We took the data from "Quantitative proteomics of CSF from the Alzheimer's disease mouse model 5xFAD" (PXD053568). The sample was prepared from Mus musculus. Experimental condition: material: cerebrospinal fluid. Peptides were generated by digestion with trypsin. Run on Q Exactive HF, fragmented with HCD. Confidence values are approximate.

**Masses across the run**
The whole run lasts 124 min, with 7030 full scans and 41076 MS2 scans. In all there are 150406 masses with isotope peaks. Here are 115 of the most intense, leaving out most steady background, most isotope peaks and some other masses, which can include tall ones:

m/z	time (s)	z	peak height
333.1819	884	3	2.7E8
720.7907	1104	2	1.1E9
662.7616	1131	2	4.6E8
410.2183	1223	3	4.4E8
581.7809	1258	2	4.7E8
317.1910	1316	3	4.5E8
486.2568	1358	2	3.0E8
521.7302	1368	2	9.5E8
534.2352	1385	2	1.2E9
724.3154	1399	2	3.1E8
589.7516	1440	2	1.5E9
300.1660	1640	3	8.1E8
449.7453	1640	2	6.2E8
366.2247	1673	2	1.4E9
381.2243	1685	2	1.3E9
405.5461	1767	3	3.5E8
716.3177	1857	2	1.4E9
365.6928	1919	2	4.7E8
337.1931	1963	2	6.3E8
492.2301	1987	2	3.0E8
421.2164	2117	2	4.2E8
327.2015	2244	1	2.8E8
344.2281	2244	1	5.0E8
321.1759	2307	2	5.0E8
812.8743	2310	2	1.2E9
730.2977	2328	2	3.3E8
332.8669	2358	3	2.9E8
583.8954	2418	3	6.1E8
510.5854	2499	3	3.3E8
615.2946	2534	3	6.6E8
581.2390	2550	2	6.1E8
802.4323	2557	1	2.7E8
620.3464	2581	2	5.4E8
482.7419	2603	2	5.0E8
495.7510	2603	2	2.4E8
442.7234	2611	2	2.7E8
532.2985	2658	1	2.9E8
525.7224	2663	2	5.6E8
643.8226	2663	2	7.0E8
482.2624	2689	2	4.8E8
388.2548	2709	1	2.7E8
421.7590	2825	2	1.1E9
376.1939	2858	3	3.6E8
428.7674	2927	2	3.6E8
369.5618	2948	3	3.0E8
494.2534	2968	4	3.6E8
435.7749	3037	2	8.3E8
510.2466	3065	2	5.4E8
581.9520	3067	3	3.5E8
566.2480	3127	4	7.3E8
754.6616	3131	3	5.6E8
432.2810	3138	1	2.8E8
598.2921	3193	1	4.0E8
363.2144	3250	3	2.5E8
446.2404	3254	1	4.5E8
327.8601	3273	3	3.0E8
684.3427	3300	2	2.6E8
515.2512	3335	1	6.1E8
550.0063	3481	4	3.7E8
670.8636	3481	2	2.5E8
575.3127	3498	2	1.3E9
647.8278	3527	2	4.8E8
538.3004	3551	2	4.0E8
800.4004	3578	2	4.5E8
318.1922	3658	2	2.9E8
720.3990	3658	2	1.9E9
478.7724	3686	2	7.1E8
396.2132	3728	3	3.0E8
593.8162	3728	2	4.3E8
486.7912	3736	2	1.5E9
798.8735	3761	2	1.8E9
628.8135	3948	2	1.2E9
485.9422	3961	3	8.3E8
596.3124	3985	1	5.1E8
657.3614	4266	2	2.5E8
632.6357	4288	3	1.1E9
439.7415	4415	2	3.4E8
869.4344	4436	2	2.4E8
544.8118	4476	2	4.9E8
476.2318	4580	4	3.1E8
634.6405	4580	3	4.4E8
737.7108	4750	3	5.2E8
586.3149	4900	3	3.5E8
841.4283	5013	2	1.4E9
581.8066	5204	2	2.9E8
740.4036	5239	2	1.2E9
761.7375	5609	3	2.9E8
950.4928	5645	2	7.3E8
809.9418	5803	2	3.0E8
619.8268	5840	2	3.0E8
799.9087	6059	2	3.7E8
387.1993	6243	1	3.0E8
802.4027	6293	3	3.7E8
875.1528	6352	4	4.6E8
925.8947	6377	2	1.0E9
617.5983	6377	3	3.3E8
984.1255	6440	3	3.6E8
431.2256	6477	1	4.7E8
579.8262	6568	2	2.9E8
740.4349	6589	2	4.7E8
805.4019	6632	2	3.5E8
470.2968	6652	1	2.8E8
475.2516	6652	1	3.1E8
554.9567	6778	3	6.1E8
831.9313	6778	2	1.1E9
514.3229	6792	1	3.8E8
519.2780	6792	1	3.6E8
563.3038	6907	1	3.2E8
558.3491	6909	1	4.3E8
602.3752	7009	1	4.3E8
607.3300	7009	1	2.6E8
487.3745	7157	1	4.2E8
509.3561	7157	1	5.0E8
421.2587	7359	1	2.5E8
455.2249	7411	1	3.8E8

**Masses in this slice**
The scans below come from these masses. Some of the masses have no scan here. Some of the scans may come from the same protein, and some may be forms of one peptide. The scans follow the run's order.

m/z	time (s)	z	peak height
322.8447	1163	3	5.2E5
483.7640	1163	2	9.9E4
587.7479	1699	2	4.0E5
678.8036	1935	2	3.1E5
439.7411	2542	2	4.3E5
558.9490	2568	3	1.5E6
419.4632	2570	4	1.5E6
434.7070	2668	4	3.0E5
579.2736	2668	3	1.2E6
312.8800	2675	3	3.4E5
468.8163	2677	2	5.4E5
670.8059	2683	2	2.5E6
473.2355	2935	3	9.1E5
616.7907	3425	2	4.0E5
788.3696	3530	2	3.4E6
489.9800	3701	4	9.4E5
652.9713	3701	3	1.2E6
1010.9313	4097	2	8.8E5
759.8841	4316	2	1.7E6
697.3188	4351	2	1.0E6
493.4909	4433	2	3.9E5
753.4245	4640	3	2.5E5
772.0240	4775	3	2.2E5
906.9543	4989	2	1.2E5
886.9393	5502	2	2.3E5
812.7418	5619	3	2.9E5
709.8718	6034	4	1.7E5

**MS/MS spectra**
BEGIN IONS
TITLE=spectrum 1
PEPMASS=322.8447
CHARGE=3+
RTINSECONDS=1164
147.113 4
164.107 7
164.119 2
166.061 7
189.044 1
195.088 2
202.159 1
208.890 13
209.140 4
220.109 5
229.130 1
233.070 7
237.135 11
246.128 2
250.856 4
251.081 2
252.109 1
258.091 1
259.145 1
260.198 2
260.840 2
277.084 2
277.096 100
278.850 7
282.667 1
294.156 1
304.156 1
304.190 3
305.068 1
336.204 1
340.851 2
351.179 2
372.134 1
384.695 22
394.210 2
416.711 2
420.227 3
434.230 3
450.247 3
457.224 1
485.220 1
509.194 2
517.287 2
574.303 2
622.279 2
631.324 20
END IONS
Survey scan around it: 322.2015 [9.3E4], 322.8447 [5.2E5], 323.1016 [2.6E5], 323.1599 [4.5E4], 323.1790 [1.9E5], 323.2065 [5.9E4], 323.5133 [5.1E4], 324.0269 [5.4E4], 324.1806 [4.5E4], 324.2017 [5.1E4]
Fragment assignments: 147.113: y1, 252.109: int HGG, 259.145: y4++, 260.198: y2, 294.156: int VHG, 336.204: b3, 351.179: int VHGG, 372.134: int GGPC(cam), 384.695: y7++, 420.227: y3, 434.230: y8++, 450.247: b5, 574.303: y5, 631.324: y6
Likeliest peptide: VVHGGPC(cam)LK
Conf.: 99%
Protein: Kallikrein i (Klni, A0A1R3UGK6)

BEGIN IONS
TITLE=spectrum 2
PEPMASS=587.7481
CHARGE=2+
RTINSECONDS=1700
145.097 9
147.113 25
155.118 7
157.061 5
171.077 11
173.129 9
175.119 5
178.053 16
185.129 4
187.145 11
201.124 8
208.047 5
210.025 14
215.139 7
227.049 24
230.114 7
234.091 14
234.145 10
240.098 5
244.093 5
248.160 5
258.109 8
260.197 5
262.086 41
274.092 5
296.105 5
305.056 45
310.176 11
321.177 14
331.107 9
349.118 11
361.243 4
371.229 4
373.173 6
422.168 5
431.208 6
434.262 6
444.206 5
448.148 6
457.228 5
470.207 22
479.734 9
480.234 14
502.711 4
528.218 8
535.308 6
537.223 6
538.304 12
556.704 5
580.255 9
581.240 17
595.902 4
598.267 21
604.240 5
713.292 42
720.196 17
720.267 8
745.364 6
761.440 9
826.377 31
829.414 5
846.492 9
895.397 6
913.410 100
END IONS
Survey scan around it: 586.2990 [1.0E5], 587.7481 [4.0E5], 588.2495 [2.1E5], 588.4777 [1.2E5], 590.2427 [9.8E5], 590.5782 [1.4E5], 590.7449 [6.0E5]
Fragment assignments: 147.113: y1, 173.129: int SL-CO, 201.124: int SL, 234.091: a2, 244.093: int DQ, 262.086: b2, 310.176: y2, 331.107: b3-H2O, 349.118: b3, 444.206: int SLDQ, 470.207: y3, 528.218: y8-H2O++, 537.223: y8++, 580.255: y4-H2O, 581.240: y4-NH3, 598.267: y4, 713.292: y5, 826.377: y6, 895.397: y7-H2O, 913.410: y7
Likeliest peptide: TC(cam)SLDQC(cam)YK
Conf.: 99%
Protein: VWFA and cache domain-containing protein 1 (Cachd1, Q6PDJ1)

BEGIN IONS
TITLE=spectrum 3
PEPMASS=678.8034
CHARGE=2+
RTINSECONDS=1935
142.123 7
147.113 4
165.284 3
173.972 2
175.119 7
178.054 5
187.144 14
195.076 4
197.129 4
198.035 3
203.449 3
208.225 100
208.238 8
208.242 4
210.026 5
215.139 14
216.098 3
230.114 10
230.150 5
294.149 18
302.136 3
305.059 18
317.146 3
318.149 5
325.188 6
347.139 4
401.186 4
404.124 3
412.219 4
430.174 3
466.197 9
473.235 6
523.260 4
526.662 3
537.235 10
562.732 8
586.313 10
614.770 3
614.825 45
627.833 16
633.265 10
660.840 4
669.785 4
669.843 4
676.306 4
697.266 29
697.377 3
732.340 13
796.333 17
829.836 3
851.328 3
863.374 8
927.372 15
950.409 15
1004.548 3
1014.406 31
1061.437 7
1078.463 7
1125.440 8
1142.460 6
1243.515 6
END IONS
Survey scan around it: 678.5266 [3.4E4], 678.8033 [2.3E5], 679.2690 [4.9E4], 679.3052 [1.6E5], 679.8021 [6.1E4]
Fragment assignments: 147.113: y1, 187.144: a2, 197.129: b2-H2O, 215.139: b2, 230.150: y2-CH4SO, 294.149: y2, 317.146: int TQS, 318.149: int SMV, 325.188: b3-H2O, 347.139: int QSM, 404.124: int C(cam)AGD, 412.219: b4-H2O, 466.197: y4, 473.235: y5-CH4SO, 537.235: y5, 562.732: y10-H2O++, 633.265: y6-CH4SO, 697.266: y6, 732.340: y7-CH4SO, 796.333: y7, 863.374: y8-CH4SO, 927.372: y8, 950.409: y9-CH4SO, 1014.406: y9, 1078.463: y10-CH4SO, 1125.440: y10-NH3, 1142.460: y10, 1243.515: y11
Likeliest peptide: ITQSMVC(cam)AGDM(ox)K
Conf.: 99%
Protein: Kallikrein i (Klni, A0A1R3UGK6)

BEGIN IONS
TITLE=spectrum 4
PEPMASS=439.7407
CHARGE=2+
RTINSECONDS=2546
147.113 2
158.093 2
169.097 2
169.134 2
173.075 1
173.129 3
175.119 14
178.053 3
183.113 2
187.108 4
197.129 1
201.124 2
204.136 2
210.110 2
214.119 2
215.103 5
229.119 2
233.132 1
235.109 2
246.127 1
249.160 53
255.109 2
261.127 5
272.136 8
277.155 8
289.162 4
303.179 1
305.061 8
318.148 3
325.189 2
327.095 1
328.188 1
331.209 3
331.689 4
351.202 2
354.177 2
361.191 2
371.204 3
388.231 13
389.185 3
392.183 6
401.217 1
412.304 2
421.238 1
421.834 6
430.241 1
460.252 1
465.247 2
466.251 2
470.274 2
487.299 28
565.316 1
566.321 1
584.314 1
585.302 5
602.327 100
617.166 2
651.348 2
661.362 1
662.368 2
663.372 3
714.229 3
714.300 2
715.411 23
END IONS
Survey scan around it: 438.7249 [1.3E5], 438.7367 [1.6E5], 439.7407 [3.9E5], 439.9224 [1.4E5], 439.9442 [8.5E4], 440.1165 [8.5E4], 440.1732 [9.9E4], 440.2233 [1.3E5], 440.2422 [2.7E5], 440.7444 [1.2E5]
Fragment assignments: 158.093: y1-NH3, 175.119: y1, 187.108: int DV-CO, 201.124: int LD-CO, 214.119: int VN, 215.103: int DV, 229.119: int LD, 249.160: a2, 272.136: y2-NH3, 277.155: b2, 289.162: y2, 328.188: int LDV, 371.204: y3-NH3, 388.231: y3, 392.183: b3, 470.274: y4-NH3, 487.299: y4, 584.314: y5-H2O, 585.302: y5-NH3, 602.327: y5, 715.411: y6
Likeliest peptide: YLDVVNR
Conf.: 99%
Protein: VWFA and cache domain-containing protein 1 (Cachd1, Q6PDJ1)

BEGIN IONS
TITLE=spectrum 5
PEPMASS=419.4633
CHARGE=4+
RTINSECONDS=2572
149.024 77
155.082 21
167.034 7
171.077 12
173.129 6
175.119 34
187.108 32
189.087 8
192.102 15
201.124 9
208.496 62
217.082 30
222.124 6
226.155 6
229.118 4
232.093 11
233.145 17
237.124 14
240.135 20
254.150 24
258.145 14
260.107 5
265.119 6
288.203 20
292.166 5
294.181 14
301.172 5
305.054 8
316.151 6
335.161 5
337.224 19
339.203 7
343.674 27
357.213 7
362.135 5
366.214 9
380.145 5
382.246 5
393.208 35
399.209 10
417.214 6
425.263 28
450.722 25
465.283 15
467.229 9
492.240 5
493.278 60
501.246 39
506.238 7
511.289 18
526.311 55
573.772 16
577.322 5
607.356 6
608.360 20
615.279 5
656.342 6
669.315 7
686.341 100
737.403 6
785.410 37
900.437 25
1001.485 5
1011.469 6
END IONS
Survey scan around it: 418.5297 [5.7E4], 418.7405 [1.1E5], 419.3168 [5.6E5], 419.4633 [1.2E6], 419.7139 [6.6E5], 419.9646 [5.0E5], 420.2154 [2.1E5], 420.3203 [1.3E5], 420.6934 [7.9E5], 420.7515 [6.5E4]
Fragment assignments: 155.082: int PG, 175.119: y1, 189.087: int TD-CO, 217.082: int TD, 226.155: int KP, 237.124: int YT-CO, 240.135: b2-H2O, 254.150: int PGV, 258.145: b2, 260.107: int VC(cam), 265.119: int YT, 288.203: y2, 316.151: int TDV, 335.161: y5-NH3++, 343.674: y5++, 362.135: int YTD-H2O, 380.145: int YTD, 382.246: int KPGV, 393.208: y6++, 417.214: int PGVY, 425.263: y3, 450.722: y7++, 492.240: y8-H2O++, 493.278: b5-H2O, 501.246: y8++, 511.289: b5, 526.311: y4, 573.772: y9-H2O++, 656.342: b6-H2O, 669.315: y5-NH3, 686.341: y5, 785.410: y6, 900.437: y7, 1001.485: y8
Likeliest peptide: EKPGVYTDVC(cam)THIR
Conf.: 99%
Protein: Kallikrein i (Klni, A0A1R3UGK6)

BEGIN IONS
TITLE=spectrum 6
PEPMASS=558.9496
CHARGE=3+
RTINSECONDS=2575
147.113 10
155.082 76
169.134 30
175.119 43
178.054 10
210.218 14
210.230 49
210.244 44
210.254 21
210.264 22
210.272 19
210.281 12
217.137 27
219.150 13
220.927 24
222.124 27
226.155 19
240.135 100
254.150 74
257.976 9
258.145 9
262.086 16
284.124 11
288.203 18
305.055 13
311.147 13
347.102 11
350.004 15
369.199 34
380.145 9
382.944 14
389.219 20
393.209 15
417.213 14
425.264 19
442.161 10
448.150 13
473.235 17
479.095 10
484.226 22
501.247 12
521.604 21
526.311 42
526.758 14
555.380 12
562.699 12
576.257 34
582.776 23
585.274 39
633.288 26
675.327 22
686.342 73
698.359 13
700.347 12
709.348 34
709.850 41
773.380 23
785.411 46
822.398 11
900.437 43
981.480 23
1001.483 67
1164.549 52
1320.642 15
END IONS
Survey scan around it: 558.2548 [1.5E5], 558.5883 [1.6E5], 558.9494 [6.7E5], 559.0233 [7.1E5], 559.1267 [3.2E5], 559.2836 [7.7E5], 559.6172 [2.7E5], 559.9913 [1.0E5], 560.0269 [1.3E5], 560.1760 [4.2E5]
The same neutral mass as scan 5, in a different charge state and at about the same time. The peaks in common include that scan's y3, y4, y5, y6, y6++, y7, y8 and y8++.
Fragment assignments: 175.119: y1, 240.135: b2-H2O, 254.150: int PGV, 258.145: b2, 288.203: y2, 380.145: int YTD, 393.209: y6++, 417.213: int PGVY, 425.264: y3, 473.235: y12+++, 501.247: y8++, 526.311: y4, 582.776: y9++, 633.288: int PGVYTD, 686.342: y5, 700.347: y12-H2O++, 709.348: y12++, 709.850: y12++ isotope, 785.411: y6, 900.437: y7, 1001.483: y8, 1164.549: y9, 1320.642: y11
Likeliest peptide: EKPGVYTDVC(cam)THIR
Conf.: 99%
Protein: Kallikrein i (Klni, A0A1R3UGK6)

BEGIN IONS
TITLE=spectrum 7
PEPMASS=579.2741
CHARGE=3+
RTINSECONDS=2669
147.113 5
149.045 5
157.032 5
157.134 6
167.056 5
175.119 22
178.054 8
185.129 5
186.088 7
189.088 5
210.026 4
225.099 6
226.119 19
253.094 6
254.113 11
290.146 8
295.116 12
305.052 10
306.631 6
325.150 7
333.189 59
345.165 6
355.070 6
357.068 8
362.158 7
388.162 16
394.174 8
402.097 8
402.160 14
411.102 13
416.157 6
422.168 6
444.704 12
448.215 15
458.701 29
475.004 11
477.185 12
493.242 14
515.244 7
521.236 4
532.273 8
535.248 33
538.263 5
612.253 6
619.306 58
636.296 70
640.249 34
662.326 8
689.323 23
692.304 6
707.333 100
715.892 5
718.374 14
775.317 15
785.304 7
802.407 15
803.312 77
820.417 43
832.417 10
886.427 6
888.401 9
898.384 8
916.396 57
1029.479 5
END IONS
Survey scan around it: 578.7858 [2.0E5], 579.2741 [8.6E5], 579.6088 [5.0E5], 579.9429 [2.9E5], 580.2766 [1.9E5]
Fragment assignments: 157.134: int IA-CO, 175.119: y1, 185.129: int IA, 189.088: int TS, 225.099: b2, 253.094: int HD, 333.189: y3, 345.165: y7-H2O++, 362.158: b3, 402.160: b6++, 416.157: int HDY, 448.215: y4, 458.701: b7++, 477.185: b4, 515.244: b8++, 535.248: y5, 612.253: a5, 636.296: y6, 640.249: b5, 689.323: y7-H2O, 707.333: y7, 775.317: a6, 785.304: b6-H2O, 802.407: y8-H2O, 803.312: b6, 820.417: y8, 888.401: a7, 898.384: b7-H2O, 916.396: b7, 1029.479: b8
Likeliest peptide: SHHDYYIIATSDGTR
Conf.: 99%
Protein: Ephrin-B3 (Efnb3, O35393)

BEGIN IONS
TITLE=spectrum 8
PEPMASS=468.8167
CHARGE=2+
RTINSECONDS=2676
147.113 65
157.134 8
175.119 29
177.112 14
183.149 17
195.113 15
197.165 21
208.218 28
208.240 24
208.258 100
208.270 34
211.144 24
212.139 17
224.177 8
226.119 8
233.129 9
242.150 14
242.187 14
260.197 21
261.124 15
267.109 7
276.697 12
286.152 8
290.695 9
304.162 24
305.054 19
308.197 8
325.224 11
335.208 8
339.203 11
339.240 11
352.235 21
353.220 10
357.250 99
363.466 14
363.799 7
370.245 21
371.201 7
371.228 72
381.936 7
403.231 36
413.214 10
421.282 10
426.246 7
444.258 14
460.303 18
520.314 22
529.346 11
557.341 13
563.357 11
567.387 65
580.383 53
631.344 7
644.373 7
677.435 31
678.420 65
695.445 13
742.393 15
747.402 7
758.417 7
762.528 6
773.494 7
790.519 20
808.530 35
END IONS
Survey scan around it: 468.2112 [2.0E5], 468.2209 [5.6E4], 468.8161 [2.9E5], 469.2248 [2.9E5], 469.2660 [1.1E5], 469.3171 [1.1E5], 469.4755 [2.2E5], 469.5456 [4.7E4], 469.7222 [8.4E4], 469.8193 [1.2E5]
Fragment assignments: 147.113: y1, 183.149: int PL-CO, 211.144: int PL, 224.177: b2-H2O, 226.119: int QP, 242.150: int IQ, 242.187: b2, 260.197: y2, 290.695: b5++, 308.197: int PLP, 339.203: int IQP, 339.240: y3-H2O, 352.235: b3-H2O, 353.220: b3-NH3, 357.250: y3, 370.245: b3, 421.282: int PLPL, 460.303: precursor-NH3++, 563.357: b5-NH3, 567.387: y5, 580.383: b5, 677.435: b6, 678.420: y6-NH3, 695.445: y6, 762.528: a7, 773.494: b7-NH3, 790.519: b7, 808.530: y7
Likeliest peptide: KIQPLPLK
Conf.: 99%
Protein: Kallikrein i (Klni, A0A1R3UGK6)

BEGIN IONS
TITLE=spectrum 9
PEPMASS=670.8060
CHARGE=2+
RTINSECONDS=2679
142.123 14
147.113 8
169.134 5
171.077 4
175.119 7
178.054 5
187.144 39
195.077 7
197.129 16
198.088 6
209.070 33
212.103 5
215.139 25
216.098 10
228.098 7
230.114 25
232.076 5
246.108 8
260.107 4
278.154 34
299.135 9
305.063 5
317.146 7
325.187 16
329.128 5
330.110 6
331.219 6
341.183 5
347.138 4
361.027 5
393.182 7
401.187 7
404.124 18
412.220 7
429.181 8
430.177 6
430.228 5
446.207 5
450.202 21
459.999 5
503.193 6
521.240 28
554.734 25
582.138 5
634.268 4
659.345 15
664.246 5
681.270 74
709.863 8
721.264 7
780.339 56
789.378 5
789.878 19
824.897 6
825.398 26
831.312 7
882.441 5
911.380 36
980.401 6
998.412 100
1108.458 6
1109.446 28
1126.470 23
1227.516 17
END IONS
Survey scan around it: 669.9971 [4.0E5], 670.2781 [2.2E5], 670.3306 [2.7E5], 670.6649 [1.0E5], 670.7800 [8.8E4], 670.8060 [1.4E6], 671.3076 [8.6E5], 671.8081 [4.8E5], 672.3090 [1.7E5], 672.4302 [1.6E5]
Relative to scan 3, this peptide measures about 15.99 Da lighter. Recurring here: scan 3's b2 and y1. Shifted by that mass: scan 3's y2 to 278.154, y4 to 450.202, y5 to 521.240, y6 to 681.270, y7 to 780.339.
Fragment assignments: 147.113: y1, 187.144: a2, 197.129: b2-H2O, 198.088: int QS-H2O, 212.103: int TQ-H2O, 215.139: b2, 216.098: int QS, 230.114: int TQ, 232.076: int C(cam)A, 260.107: int VC(cam), 278.154: y2, 299.135: int TQS-H2O, 317.146: int TQS, 325.187: b3-H2O, 329.128: int QSM-H2O, 347.138: int QSM, 393.182: y3, 404.124: int C(cam)AGD, 412.220: b4-H2O, 430.228: b4, 446.207: int QSMV, 450.202: y4, 521.240: y5, 554.734: y10-H2O++, 664.246: y6-NH3, 681.270: y6, 780.339: y7, 911.380: y8, 980.401: y9-H2O, 998.412: y9, 1108.458: y10-H2O, 1109.446: y10-NH3, 1126.470: y10, 1227.516: y11
Likeliest peptide: ITQSMVC(cam)AGDMK
Conf.: 99%
Protein: Kallikrein i (Klni, A0A1R3UGK6)

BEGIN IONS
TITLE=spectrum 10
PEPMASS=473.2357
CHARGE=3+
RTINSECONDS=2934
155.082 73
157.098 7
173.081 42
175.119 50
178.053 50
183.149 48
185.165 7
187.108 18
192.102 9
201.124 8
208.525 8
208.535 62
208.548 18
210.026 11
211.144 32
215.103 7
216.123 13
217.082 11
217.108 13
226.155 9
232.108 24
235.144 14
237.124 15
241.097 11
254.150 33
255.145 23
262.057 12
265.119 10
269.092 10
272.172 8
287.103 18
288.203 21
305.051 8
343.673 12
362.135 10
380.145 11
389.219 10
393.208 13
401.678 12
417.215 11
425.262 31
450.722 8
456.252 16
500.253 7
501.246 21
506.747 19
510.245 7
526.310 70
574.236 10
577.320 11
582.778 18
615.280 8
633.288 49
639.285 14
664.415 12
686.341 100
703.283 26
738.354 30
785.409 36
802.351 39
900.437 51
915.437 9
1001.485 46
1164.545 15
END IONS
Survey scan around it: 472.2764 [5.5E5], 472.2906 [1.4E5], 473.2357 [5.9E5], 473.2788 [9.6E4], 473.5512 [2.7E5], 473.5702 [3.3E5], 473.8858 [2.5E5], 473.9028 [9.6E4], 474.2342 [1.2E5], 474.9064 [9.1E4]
Relative to scan 5, this peptide measures about 257.14 Da lighter. The peaks in common include scan 5's y5, y5++, y6, y6++, y7, y7++, y8 and y8++. Moved by the same mass: that scan's b5 to 254.150 (b3 here).
Fragment assignments: 155.082: b2, 157.098: int GV, 175.119: y1, 187.108: int DV-CO, 215.103: int DV, 217.082: int TD, 226.155: a3, 237.124: int YT-CO, 254.150: b3, 255.145: y4-NH3++, 265.119: int YT, 288.203: y2, 343.673: y5++, 362.135: int YTD-H2O, 380.145: int YTD, 389.219: a4, 393.208: y6++, 417.215: b4, 425.262: y3, 450.722: y7++, 500.253: b5-H2O, 501.246: y8++, 526.310: y4, 582.778: y9++, 615.280: b6-H2O, 633.288: b6, 686.341: y5, 785.409: y6, 900.437: y7, 1001.485: y8, 1164.545: y9
Likeliest peptide: PGVYTDVC(cam)THIR
Conf.: 99%
Protein: Kallikrein i (Klni, A0A1R3UGK6)

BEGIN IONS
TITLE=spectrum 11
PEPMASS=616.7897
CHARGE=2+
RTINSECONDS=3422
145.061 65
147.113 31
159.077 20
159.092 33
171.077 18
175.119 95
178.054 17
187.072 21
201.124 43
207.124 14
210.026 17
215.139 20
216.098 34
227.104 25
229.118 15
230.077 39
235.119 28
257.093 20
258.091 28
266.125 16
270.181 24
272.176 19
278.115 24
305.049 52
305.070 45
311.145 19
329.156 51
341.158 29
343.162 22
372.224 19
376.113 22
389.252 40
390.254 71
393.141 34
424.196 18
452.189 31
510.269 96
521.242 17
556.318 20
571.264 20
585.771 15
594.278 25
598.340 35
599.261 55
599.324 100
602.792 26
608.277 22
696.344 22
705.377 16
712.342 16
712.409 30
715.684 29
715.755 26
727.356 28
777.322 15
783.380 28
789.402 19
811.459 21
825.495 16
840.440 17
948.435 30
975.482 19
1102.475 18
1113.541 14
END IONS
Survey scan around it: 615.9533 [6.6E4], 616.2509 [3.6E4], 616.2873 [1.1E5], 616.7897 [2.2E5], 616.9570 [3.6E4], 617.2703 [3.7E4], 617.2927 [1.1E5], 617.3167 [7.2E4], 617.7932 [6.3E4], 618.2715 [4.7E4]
Fragment assignments: none made
Likeliest peptide: unassigned

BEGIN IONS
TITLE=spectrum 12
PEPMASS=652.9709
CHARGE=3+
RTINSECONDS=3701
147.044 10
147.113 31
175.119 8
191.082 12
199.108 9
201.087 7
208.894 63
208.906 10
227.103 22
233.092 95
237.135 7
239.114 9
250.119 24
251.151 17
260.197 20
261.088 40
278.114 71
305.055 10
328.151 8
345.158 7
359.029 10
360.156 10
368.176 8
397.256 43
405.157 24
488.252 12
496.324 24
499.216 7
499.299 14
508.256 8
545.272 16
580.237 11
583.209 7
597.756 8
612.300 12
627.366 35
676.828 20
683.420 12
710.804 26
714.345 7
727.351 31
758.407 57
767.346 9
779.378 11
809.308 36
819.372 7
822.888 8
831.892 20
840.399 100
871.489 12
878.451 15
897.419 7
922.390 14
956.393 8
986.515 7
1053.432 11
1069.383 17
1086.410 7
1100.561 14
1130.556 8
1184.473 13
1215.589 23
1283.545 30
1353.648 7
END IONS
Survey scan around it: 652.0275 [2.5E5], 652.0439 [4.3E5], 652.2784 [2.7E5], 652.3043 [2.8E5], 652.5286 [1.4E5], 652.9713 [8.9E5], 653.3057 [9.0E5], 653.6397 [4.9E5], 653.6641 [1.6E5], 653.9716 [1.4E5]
Fragment assignments: 147.113: y1, 199.108: int PE-CO, 227.103: int PE, 237.135: int VH, 239.114: int TH, 250.119: a2, 251.151: int HL, 260.197: y2, 261.088: b2-NH3, 278.114: b2, 328.151: int PET, 360.156: int DIM, 368.176: int MVH, 397.256: y3, 496.324: y4, 499.216: int MMVH, 580.237: int PETHD, 627.366: y5, 676.828: y11++, 727.351: y12++, 758.407: y6, 831.892: y14-NH3++, 840.399: y14++, 871.489: y7, 897.419: y15++, 986.515: y8, 1069.383: b9-NH3, 1086.410: b9, 1100.561: y9, 1215.589: y10
Likeliest peptide: YNPETHDNDIMMVHLK
Conf.: 99%
Protein: Kallikrein i (Klni, A0A1R3UGK6)

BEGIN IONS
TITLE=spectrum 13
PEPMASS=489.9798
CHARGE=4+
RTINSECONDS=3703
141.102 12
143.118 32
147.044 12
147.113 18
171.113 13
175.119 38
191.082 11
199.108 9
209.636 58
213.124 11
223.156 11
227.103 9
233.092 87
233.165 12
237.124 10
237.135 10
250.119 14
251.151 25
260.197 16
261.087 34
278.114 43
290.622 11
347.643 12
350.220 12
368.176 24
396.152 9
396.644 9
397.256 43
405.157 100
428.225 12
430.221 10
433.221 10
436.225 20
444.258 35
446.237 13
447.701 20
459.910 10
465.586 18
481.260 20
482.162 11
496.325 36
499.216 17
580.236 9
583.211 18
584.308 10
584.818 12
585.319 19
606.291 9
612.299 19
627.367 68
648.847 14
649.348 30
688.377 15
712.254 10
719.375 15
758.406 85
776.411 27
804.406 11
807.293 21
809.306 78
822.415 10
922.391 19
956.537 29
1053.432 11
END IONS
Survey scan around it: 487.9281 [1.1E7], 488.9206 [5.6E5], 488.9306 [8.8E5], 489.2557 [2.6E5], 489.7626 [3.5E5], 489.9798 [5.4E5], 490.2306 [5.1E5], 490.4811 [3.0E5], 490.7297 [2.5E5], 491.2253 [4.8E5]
Same neutral mass as scan 12, in a different charge state and at about the same time. The peaks in common include that scan's b2, y1, y2, y3, y4, y5 and y6.
Fragment assignments: 147.113: y1, 250.119: a2, 260.197: y2, 261.087: b2-NH3, 278.114: b2, 350.220: int VHL, 368.176: int MVH, 397.256: y3, 481.260: int MVHL, 482.162: int HDND, 496.325: y4, 499.216: int MMVH, 580.236: int PETHD, 627.367: y5, 758.406: y6
Likeliest peptide: YNPETHDNDIMMVHLK
Conf.: 90%
Protein: Kallikrein i (Klni, A0A1R3UGK6)

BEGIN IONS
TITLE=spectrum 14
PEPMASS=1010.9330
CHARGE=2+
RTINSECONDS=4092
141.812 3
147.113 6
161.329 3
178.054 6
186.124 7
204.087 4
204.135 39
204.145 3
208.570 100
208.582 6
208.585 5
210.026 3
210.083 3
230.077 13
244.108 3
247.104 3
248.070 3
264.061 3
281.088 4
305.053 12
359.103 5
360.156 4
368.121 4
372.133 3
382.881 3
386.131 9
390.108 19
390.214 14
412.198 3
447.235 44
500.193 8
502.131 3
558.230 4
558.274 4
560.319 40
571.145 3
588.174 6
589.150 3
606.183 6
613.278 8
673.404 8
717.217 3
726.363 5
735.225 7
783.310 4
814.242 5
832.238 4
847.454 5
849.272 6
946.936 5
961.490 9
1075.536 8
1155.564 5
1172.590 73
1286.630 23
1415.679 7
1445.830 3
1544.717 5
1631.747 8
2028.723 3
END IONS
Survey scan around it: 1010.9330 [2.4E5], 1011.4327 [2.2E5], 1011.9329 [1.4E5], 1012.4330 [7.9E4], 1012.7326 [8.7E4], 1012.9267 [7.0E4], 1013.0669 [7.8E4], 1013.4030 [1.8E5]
Fragment assignments: 147.113: y1, 186.124: y2-H2O, 204.135: y2, 230.077: b2, 244.108: int GW, 248.070: int C(cam)S, 372.133: int PNC(cam), 390.108: b3, 390.214: y3, 447.235: y4, 500.193: int PNC(cam)Q, 560.319: y5, 588.174: b5-H2O, 589.150: b5-NH3, 606.183: b5, 613.278: int PNC(cam)QI, 673.404: y6, 717.217: b6-H2O, 726.363: int PNC(cam)QIL, 735.225: b6, 832.238: b7-NH3, 849.272: b7, 961.490: y8, 1075.536: y9, 1155.564: y10-NH3, 1172.590: y10, 1286.630: y11, 1415.679: y12, 1544.717: y13, 1631.747: y14
Likeliest peptide: NDC(cam)SEENPNC(cam)QILGWGK
Conf.: 99%
Protein: Kallikrein i (Klni, A0A1R3UGK6)

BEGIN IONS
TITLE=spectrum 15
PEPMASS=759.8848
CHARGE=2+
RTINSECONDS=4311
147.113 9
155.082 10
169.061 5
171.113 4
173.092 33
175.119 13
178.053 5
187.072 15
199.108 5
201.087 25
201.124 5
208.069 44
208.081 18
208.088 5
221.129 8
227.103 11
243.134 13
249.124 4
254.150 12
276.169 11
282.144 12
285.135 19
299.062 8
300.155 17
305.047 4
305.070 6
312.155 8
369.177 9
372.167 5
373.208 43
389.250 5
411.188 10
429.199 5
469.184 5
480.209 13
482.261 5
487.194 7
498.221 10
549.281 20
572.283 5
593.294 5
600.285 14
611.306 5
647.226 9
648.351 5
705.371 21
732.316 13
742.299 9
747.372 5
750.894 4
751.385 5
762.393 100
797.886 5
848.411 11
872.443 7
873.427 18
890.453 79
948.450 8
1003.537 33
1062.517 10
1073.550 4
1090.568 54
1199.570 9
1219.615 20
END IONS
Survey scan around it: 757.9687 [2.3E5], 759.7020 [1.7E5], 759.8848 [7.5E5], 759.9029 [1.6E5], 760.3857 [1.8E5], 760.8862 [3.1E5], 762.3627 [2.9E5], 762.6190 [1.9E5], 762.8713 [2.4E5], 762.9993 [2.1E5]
Fragment assignments: 169.061: b2-H2O, 171.113: int GL, 175.119: y1, 187.072: b2, 201.124: int SL, 243.134: int LE, 276.169: y2, 282.144: b3-H2O, 300.155: b3, 389.250: y3, 411.188: b4-H2O, 429.199: b4, 498.221: b5-H2O, 549.281: y4, 611.306: b6-H2O, 648.351: y5, 705.371: y6, 762.393: y7, 872.443: y8-H2O, 873.427: y8-NH3, 890.453: y8, 1003.537: y9, 1073.550: y10-NH3, 1090.568: y10, 1219.615: y11
Likeliest peptide: EGLESLQGGVC(cam)LTR
Conf.: 99%
Protein: Ephrin-B3 (Efnb3, O35393)

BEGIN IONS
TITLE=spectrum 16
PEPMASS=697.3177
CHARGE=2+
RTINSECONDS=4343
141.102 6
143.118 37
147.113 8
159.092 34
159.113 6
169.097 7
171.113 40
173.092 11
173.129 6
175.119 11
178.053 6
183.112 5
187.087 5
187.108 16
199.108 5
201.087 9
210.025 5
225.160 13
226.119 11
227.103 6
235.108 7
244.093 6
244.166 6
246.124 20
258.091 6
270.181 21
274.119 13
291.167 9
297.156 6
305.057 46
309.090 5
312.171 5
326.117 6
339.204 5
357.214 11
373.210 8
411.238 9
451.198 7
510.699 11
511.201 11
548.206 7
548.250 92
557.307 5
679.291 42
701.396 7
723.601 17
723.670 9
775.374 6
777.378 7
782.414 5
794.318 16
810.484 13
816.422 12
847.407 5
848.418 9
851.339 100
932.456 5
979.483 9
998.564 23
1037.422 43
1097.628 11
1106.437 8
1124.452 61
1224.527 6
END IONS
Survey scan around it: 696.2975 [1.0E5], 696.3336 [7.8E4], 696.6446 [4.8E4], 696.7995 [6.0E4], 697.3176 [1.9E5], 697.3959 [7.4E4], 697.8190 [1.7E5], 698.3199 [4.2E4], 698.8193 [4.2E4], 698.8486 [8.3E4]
Fragment assignments: 143.118: a2, 147.113: y1, 159.092: imm. W, 159.113: int VS-CO, 169.097: int VS-H2O, 171.113: b2, 187.108: int VS, 246.124: int SW-CO, 258.091: int PC(cam), 270.181: b3, 274.119: int SW, 291.167: y3, 339.204: b4-H2O, 357.214: b4, 451.198: y4, 510.699: y9-NH3++, 511.201: y9-NH3++ isotope, 548.250: y5, 679.291: y6, 794.318: y7, 851.339: y8, 1037.422: y9, 1106.437: y10-H2O, 1124.452: y10
Likeliest peptide: GLVSWGDMPC(cam)GSK
Conf.: 99%
Protein: Kallikrein i (Klni, A0A1R3UGK6)

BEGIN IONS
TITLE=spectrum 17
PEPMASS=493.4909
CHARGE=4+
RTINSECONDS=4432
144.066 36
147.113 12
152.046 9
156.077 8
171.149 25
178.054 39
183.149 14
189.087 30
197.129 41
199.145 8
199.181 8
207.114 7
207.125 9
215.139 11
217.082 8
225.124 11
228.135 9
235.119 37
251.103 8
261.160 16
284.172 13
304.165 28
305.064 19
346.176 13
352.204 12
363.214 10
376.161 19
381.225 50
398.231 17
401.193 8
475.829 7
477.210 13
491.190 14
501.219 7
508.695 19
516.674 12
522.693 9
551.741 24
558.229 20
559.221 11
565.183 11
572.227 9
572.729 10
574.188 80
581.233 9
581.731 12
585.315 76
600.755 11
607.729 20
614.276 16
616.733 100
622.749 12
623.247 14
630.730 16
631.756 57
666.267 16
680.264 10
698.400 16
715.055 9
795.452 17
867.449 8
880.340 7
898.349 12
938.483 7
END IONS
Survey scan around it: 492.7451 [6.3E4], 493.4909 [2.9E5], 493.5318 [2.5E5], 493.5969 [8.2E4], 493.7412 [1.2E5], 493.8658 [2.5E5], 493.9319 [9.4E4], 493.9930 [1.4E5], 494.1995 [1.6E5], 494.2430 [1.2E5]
Fragment assignments: none made
Likeliest peptide: none found

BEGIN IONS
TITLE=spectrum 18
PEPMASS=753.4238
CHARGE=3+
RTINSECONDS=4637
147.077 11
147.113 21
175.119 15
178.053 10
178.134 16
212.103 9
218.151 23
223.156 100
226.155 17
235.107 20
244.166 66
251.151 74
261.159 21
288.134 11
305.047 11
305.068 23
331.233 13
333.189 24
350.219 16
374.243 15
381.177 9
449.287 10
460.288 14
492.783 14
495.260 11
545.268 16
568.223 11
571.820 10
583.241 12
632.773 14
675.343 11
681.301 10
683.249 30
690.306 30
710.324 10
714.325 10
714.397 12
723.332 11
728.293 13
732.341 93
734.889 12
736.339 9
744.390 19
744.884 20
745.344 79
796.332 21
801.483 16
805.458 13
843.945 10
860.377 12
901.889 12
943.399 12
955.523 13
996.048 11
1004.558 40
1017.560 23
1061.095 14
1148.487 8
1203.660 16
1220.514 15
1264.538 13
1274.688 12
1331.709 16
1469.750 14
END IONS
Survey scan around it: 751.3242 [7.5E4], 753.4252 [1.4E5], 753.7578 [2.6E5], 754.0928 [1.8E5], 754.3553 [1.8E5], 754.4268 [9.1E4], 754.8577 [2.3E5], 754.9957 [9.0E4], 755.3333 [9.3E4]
Fragment assignments: 147.113: y1, 218.151: y2, 223.156: a2, 251.151: b2, 331.233: y3, 350.219: b3, 449.287: b4, 492.783: b9++, 571.820: b11++, 734.889: y14++, 801.483: y7, 843.945: b16++, 996.048: y19-NH3++, 1004.558: y19++, 1017.560: y9, 1061.095: y20++, 1203.660: y11, 1274.688: y12, 1331.709: y13
Likeliest peptide: HIVVILDHGASVTDTQLQIAK
Conf.: 99%
Protein: VWFA and cache domain-containing protein 1 (Cachd1, Q6PDJ1)

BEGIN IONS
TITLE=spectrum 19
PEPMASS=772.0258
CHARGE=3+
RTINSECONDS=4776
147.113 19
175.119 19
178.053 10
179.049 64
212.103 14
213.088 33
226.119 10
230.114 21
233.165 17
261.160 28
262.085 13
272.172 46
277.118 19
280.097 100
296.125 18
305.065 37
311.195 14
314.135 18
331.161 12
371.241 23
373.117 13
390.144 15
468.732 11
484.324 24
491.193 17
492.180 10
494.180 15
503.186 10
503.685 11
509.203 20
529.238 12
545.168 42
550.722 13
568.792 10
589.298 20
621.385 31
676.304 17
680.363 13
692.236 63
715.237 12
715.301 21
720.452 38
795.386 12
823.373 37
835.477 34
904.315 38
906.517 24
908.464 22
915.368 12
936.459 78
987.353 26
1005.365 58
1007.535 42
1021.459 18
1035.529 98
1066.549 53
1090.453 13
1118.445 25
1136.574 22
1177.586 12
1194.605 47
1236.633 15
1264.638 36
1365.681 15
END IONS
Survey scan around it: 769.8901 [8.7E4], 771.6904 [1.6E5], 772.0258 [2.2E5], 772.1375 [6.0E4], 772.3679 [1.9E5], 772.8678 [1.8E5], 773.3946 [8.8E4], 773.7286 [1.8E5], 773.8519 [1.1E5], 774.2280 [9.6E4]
Fragment assignments: 175.119: y1, 272.172: y2, 296.125: int PDT-H2O, 311.195: y5++, 314.135: int PDT, 371.241: y3, 484.324: y4, 589.298: y10-NH3++, 621.385: y5, 720.452: y6, 835.477: y7, 906.517: y8, 1066.549: y9, 1177.586: y10-NH3, 1194.605: y10
Likeliest peptide: MENGDFPDTIQC(cam)ADVHLVPR
Conf.: 99%
Protein: Kallikrein i (Klni, A0A1R3UGK6)

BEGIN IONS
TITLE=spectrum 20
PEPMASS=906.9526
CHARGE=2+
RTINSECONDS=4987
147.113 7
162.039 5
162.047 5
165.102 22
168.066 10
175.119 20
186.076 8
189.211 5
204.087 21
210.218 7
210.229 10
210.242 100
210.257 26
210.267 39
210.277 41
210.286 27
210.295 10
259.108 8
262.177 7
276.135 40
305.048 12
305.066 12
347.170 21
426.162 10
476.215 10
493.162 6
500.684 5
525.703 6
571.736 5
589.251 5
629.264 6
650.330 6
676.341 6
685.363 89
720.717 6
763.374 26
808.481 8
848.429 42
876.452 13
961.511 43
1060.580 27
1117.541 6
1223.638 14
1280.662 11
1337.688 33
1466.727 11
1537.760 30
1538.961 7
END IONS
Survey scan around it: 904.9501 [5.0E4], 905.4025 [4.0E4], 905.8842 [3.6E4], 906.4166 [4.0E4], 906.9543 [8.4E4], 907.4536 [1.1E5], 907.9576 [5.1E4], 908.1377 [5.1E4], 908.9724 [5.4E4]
Fragment assignments: 175.119: y1, 259.108: b2-NH3, 276.135: b2, 347.170: b3, 476.215: b4, 685.363: y6, 848.429: y7, 961.511: y8, 1060.580: y9, 1223.638: y10, 1280.662: y11, 1337.688: y12, 1466.727: b13, 1537.760: y14
Likeliest peptide: FQAEGGYVLYPQIGDR
Conf.: 99%
Protein: Ephrin-B3 (Efnb3, O35393)

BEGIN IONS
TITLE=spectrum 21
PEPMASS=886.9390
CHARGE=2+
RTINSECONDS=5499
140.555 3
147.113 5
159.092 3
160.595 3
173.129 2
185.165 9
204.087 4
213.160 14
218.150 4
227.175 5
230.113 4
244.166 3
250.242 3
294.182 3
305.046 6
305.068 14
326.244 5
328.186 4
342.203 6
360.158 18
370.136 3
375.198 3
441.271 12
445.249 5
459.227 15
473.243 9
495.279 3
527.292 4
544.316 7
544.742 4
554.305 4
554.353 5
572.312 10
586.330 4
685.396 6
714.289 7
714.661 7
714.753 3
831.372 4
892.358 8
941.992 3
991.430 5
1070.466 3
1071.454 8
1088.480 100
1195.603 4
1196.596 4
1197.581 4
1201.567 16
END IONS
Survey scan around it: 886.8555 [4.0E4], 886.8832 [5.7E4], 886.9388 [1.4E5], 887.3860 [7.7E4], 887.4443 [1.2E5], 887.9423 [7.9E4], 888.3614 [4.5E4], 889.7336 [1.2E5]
Fragment assignments: 147.113: y1, 185.165: a2, 213.160: b2, 227.175: int LL, 342.203: int DLL, 360.158: int LMD, 375.198: y4, 459.227: b4, 473.243: int LMDL, 544.316: a5, 544.742: y10++, 554.305: b5-H2O, 572.312: b5, 685.396: b6, 714.289: int PVC(cam)NQD, 892.358: y8, 991.430: y9, 1070.466: y10-H2O, 1071.454: y10-NH3, 1088.480: y10, 1201.567: y11
Likeliest peptide: VLMDLLPVC(cam)NQDGGNK
Conf.: 99%
Protein: VWFA and cache domain-containing protein 1 (Cachd1, Q6PDJ1)

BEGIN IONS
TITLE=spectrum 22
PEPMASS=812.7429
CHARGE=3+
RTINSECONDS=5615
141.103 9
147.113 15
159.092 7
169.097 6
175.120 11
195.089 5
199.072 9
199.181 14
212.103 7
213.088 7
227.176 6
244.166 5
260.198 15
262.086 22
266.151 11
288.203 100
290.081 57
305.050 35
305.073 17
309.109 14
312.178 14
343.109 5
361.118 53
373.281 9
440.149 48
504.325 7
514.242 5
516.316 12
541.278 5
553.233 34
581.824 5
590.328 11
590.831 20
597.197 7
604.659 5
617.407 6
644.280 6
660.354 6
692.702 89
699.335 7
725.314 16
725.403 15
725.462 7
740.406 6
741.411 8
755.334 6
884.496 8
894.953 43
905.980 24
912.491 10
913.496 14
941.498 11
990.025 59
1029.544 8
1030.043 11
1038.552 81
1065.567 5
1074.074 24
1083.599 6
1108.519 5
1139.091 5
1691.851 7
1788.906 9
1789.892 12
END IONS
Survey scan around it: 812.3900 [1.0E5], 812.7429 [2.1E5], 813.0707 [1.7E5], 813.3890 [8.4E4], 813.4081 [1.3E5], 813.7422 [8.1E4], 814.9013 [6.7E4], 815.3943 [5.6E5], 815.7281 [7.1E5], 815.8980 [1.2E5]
Fragment assignments: 141.103: int AP-CO, 169.097: int AP, 175.120: y1, 199.181: int LL-CO, 212.103: int PN, 213.088: int PD, 227.176: int LL, 262.086: a2, 266.151: int APP, 288.203: y2, 290.081: b2, 343.109: b3-H2O, 361.118: b3, 516.316: y4, 590.328: int PPAPNL, 692.702: y18+++, 884.496: y7, 905.980: y15++, 941.498: y16++, 990.025: y17++, 1029.544: y18-H2O++, 1030.043: y18-NH3++, 1038.552: y18++, 1074.074: y19++
Likeliest peptide: C(cam)EAPPAPNLLLTC(cam)DRPDLDLR
Conf.: 90%
Protein: Ephrin-B3 (Efnb3, O35393)

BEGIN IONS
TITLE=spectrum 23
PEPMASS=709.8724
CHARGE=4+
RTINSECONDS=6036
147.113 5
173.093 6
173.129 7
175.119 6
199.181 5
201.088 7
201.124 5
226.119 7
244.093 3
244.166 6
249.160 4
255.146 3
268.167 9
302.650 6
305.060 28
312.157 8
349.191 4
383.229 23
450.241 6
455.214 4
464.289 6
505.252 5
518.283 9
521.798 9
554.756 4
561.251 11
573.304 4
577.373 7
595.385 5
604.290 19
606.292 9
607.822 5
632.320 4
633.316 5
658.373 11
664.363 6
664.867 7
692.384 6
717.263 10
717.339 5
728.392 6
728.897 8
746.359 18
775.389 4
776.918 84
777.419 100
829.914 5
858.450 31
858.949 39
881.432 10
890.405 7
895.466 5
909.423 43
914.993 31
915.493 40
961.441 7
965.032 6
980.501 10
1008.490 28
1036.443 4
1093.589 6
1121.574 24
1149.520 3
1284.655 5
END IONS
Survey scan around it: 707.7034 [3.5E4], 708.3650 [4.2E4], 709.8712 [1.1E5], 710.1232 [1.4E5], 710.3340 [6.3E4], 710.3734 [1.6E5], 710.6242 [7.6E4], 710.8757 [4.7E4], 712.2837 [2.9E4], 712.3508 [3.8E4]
Fragment assignments: 175.119: y1, 244.093: int EGG, 255.146: y2-NH3, 455.214: b8++, 518.283: y13+++, 521.798: y8++, 607.822: y10++, 632.320: b5, 658.373: y5, 664.363: y11++, 664.867: y11++ isotope, 728.392: y12++, 728.897: y12++ isotope, 746.359: b7, 776.918: y13++, 777.419: y13++ isotope, 858.450: y14++, 858.949: y14++ isotope, 881.432: a8, 909.423: b8, 914.993: y15++, 915.493: y15++ isotope, 980.501: a9, 1008.490: b9, 1121.574: b10
Likeliest peptide: RFQAEGGYVLYPQIGDRLDLLC(cam)PR
Conf.: 99%
Protein: Ephrin-B3 (Efnb3, O35393)

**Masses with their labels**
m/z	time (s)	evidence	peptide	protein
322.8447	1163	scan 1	VVHGGPC(cam)LK	Klni
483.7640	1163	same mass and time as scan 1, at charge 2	VVHGGPC(cam)LK	Klni
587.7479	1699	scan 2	TC(cam)SLDQC(cam)YK	Cachd1
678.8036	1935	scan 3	ITQSMVC(cam)AGDM(ox)K	Klni
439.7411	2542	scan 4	YLDVVNR	Cachd1
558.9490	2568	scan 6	EKPGVYTDVC(cam)THIR	Klni
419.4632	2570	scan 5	EKPGVYTDVC(cam)THIR	Klni
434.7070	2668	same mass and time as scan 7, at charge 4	SHHDYYIIATSDGTR	Efnb3
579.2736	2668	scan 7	SHHDYYIIATSDGTR	Efnb3
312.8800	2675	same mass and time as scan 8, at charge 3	KIQPLPLK	Klni
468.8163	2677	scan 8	KIQPLPLK	Klni
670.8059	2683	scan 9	ITQSMVC(cam)AGDMK	Klni
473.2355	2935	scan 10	PGVYTDVC(cam)THIR	Klni
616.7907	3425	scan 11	no label	-
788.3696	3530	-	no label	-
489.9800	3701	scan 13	YNPETHDNDIMMVHLK	Klni
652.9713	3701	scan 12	YNPETHDNDIMMVHLK	Klni
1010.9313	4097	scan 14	NDC(cam)SEENPNC(cam)QILGWGK	Klni
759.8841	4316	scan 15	EGLESLQGGVC(cam)LTR	Efnb3
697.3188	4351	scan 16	GLVSWGDMPC(cam)GSK	Klni
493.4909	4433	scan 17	no label	-
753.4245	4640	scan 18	HIVVILDHGASVTDTQLQIAK	Cachd1
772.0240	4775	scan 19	MENGDFPDTIQC(cam)ADVHLVPR	Klni
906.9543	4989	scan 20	FQAEGGYVLYPQIGDR	Efnb3
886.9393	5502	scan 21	VLMDLLPVC(cam)NQDGGNK	Cachd1
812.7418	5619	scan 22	C(cam)EAPPAPNLLLTC(cam)DRPDLDLR	Efnb3
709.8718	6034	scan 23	RFQAEGGYVLYPQIGDRLDLLC(cam)PR	Efnb3

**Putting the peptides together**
- Scans 1, 3, 5, 6, 8, 9, 10, 12, 13, 14, 16 and 19: 9 peptides of Kallikrein i (Klni, A0A1R3UGK6). These scans cover residues 38-46, 114-129, 137-181, 192-203 and 225-251 of its 262 residues.
- Scans 2, 4, 18 and 21: 4 peptides of VWFA and cache domain-containing protein 1 (Cachd1, Q6PDJ1). These scans cover residues 113-119, 242-262, 289-297 and 834-849 of its 1288 residues.
- Scans 7, 15, 20, 22 and 23: 5 peptides of Ephrin-B3 (Efnb3, O35393). These scans cover residues 41-64, 92-112 and 131-159 of its 340 residues.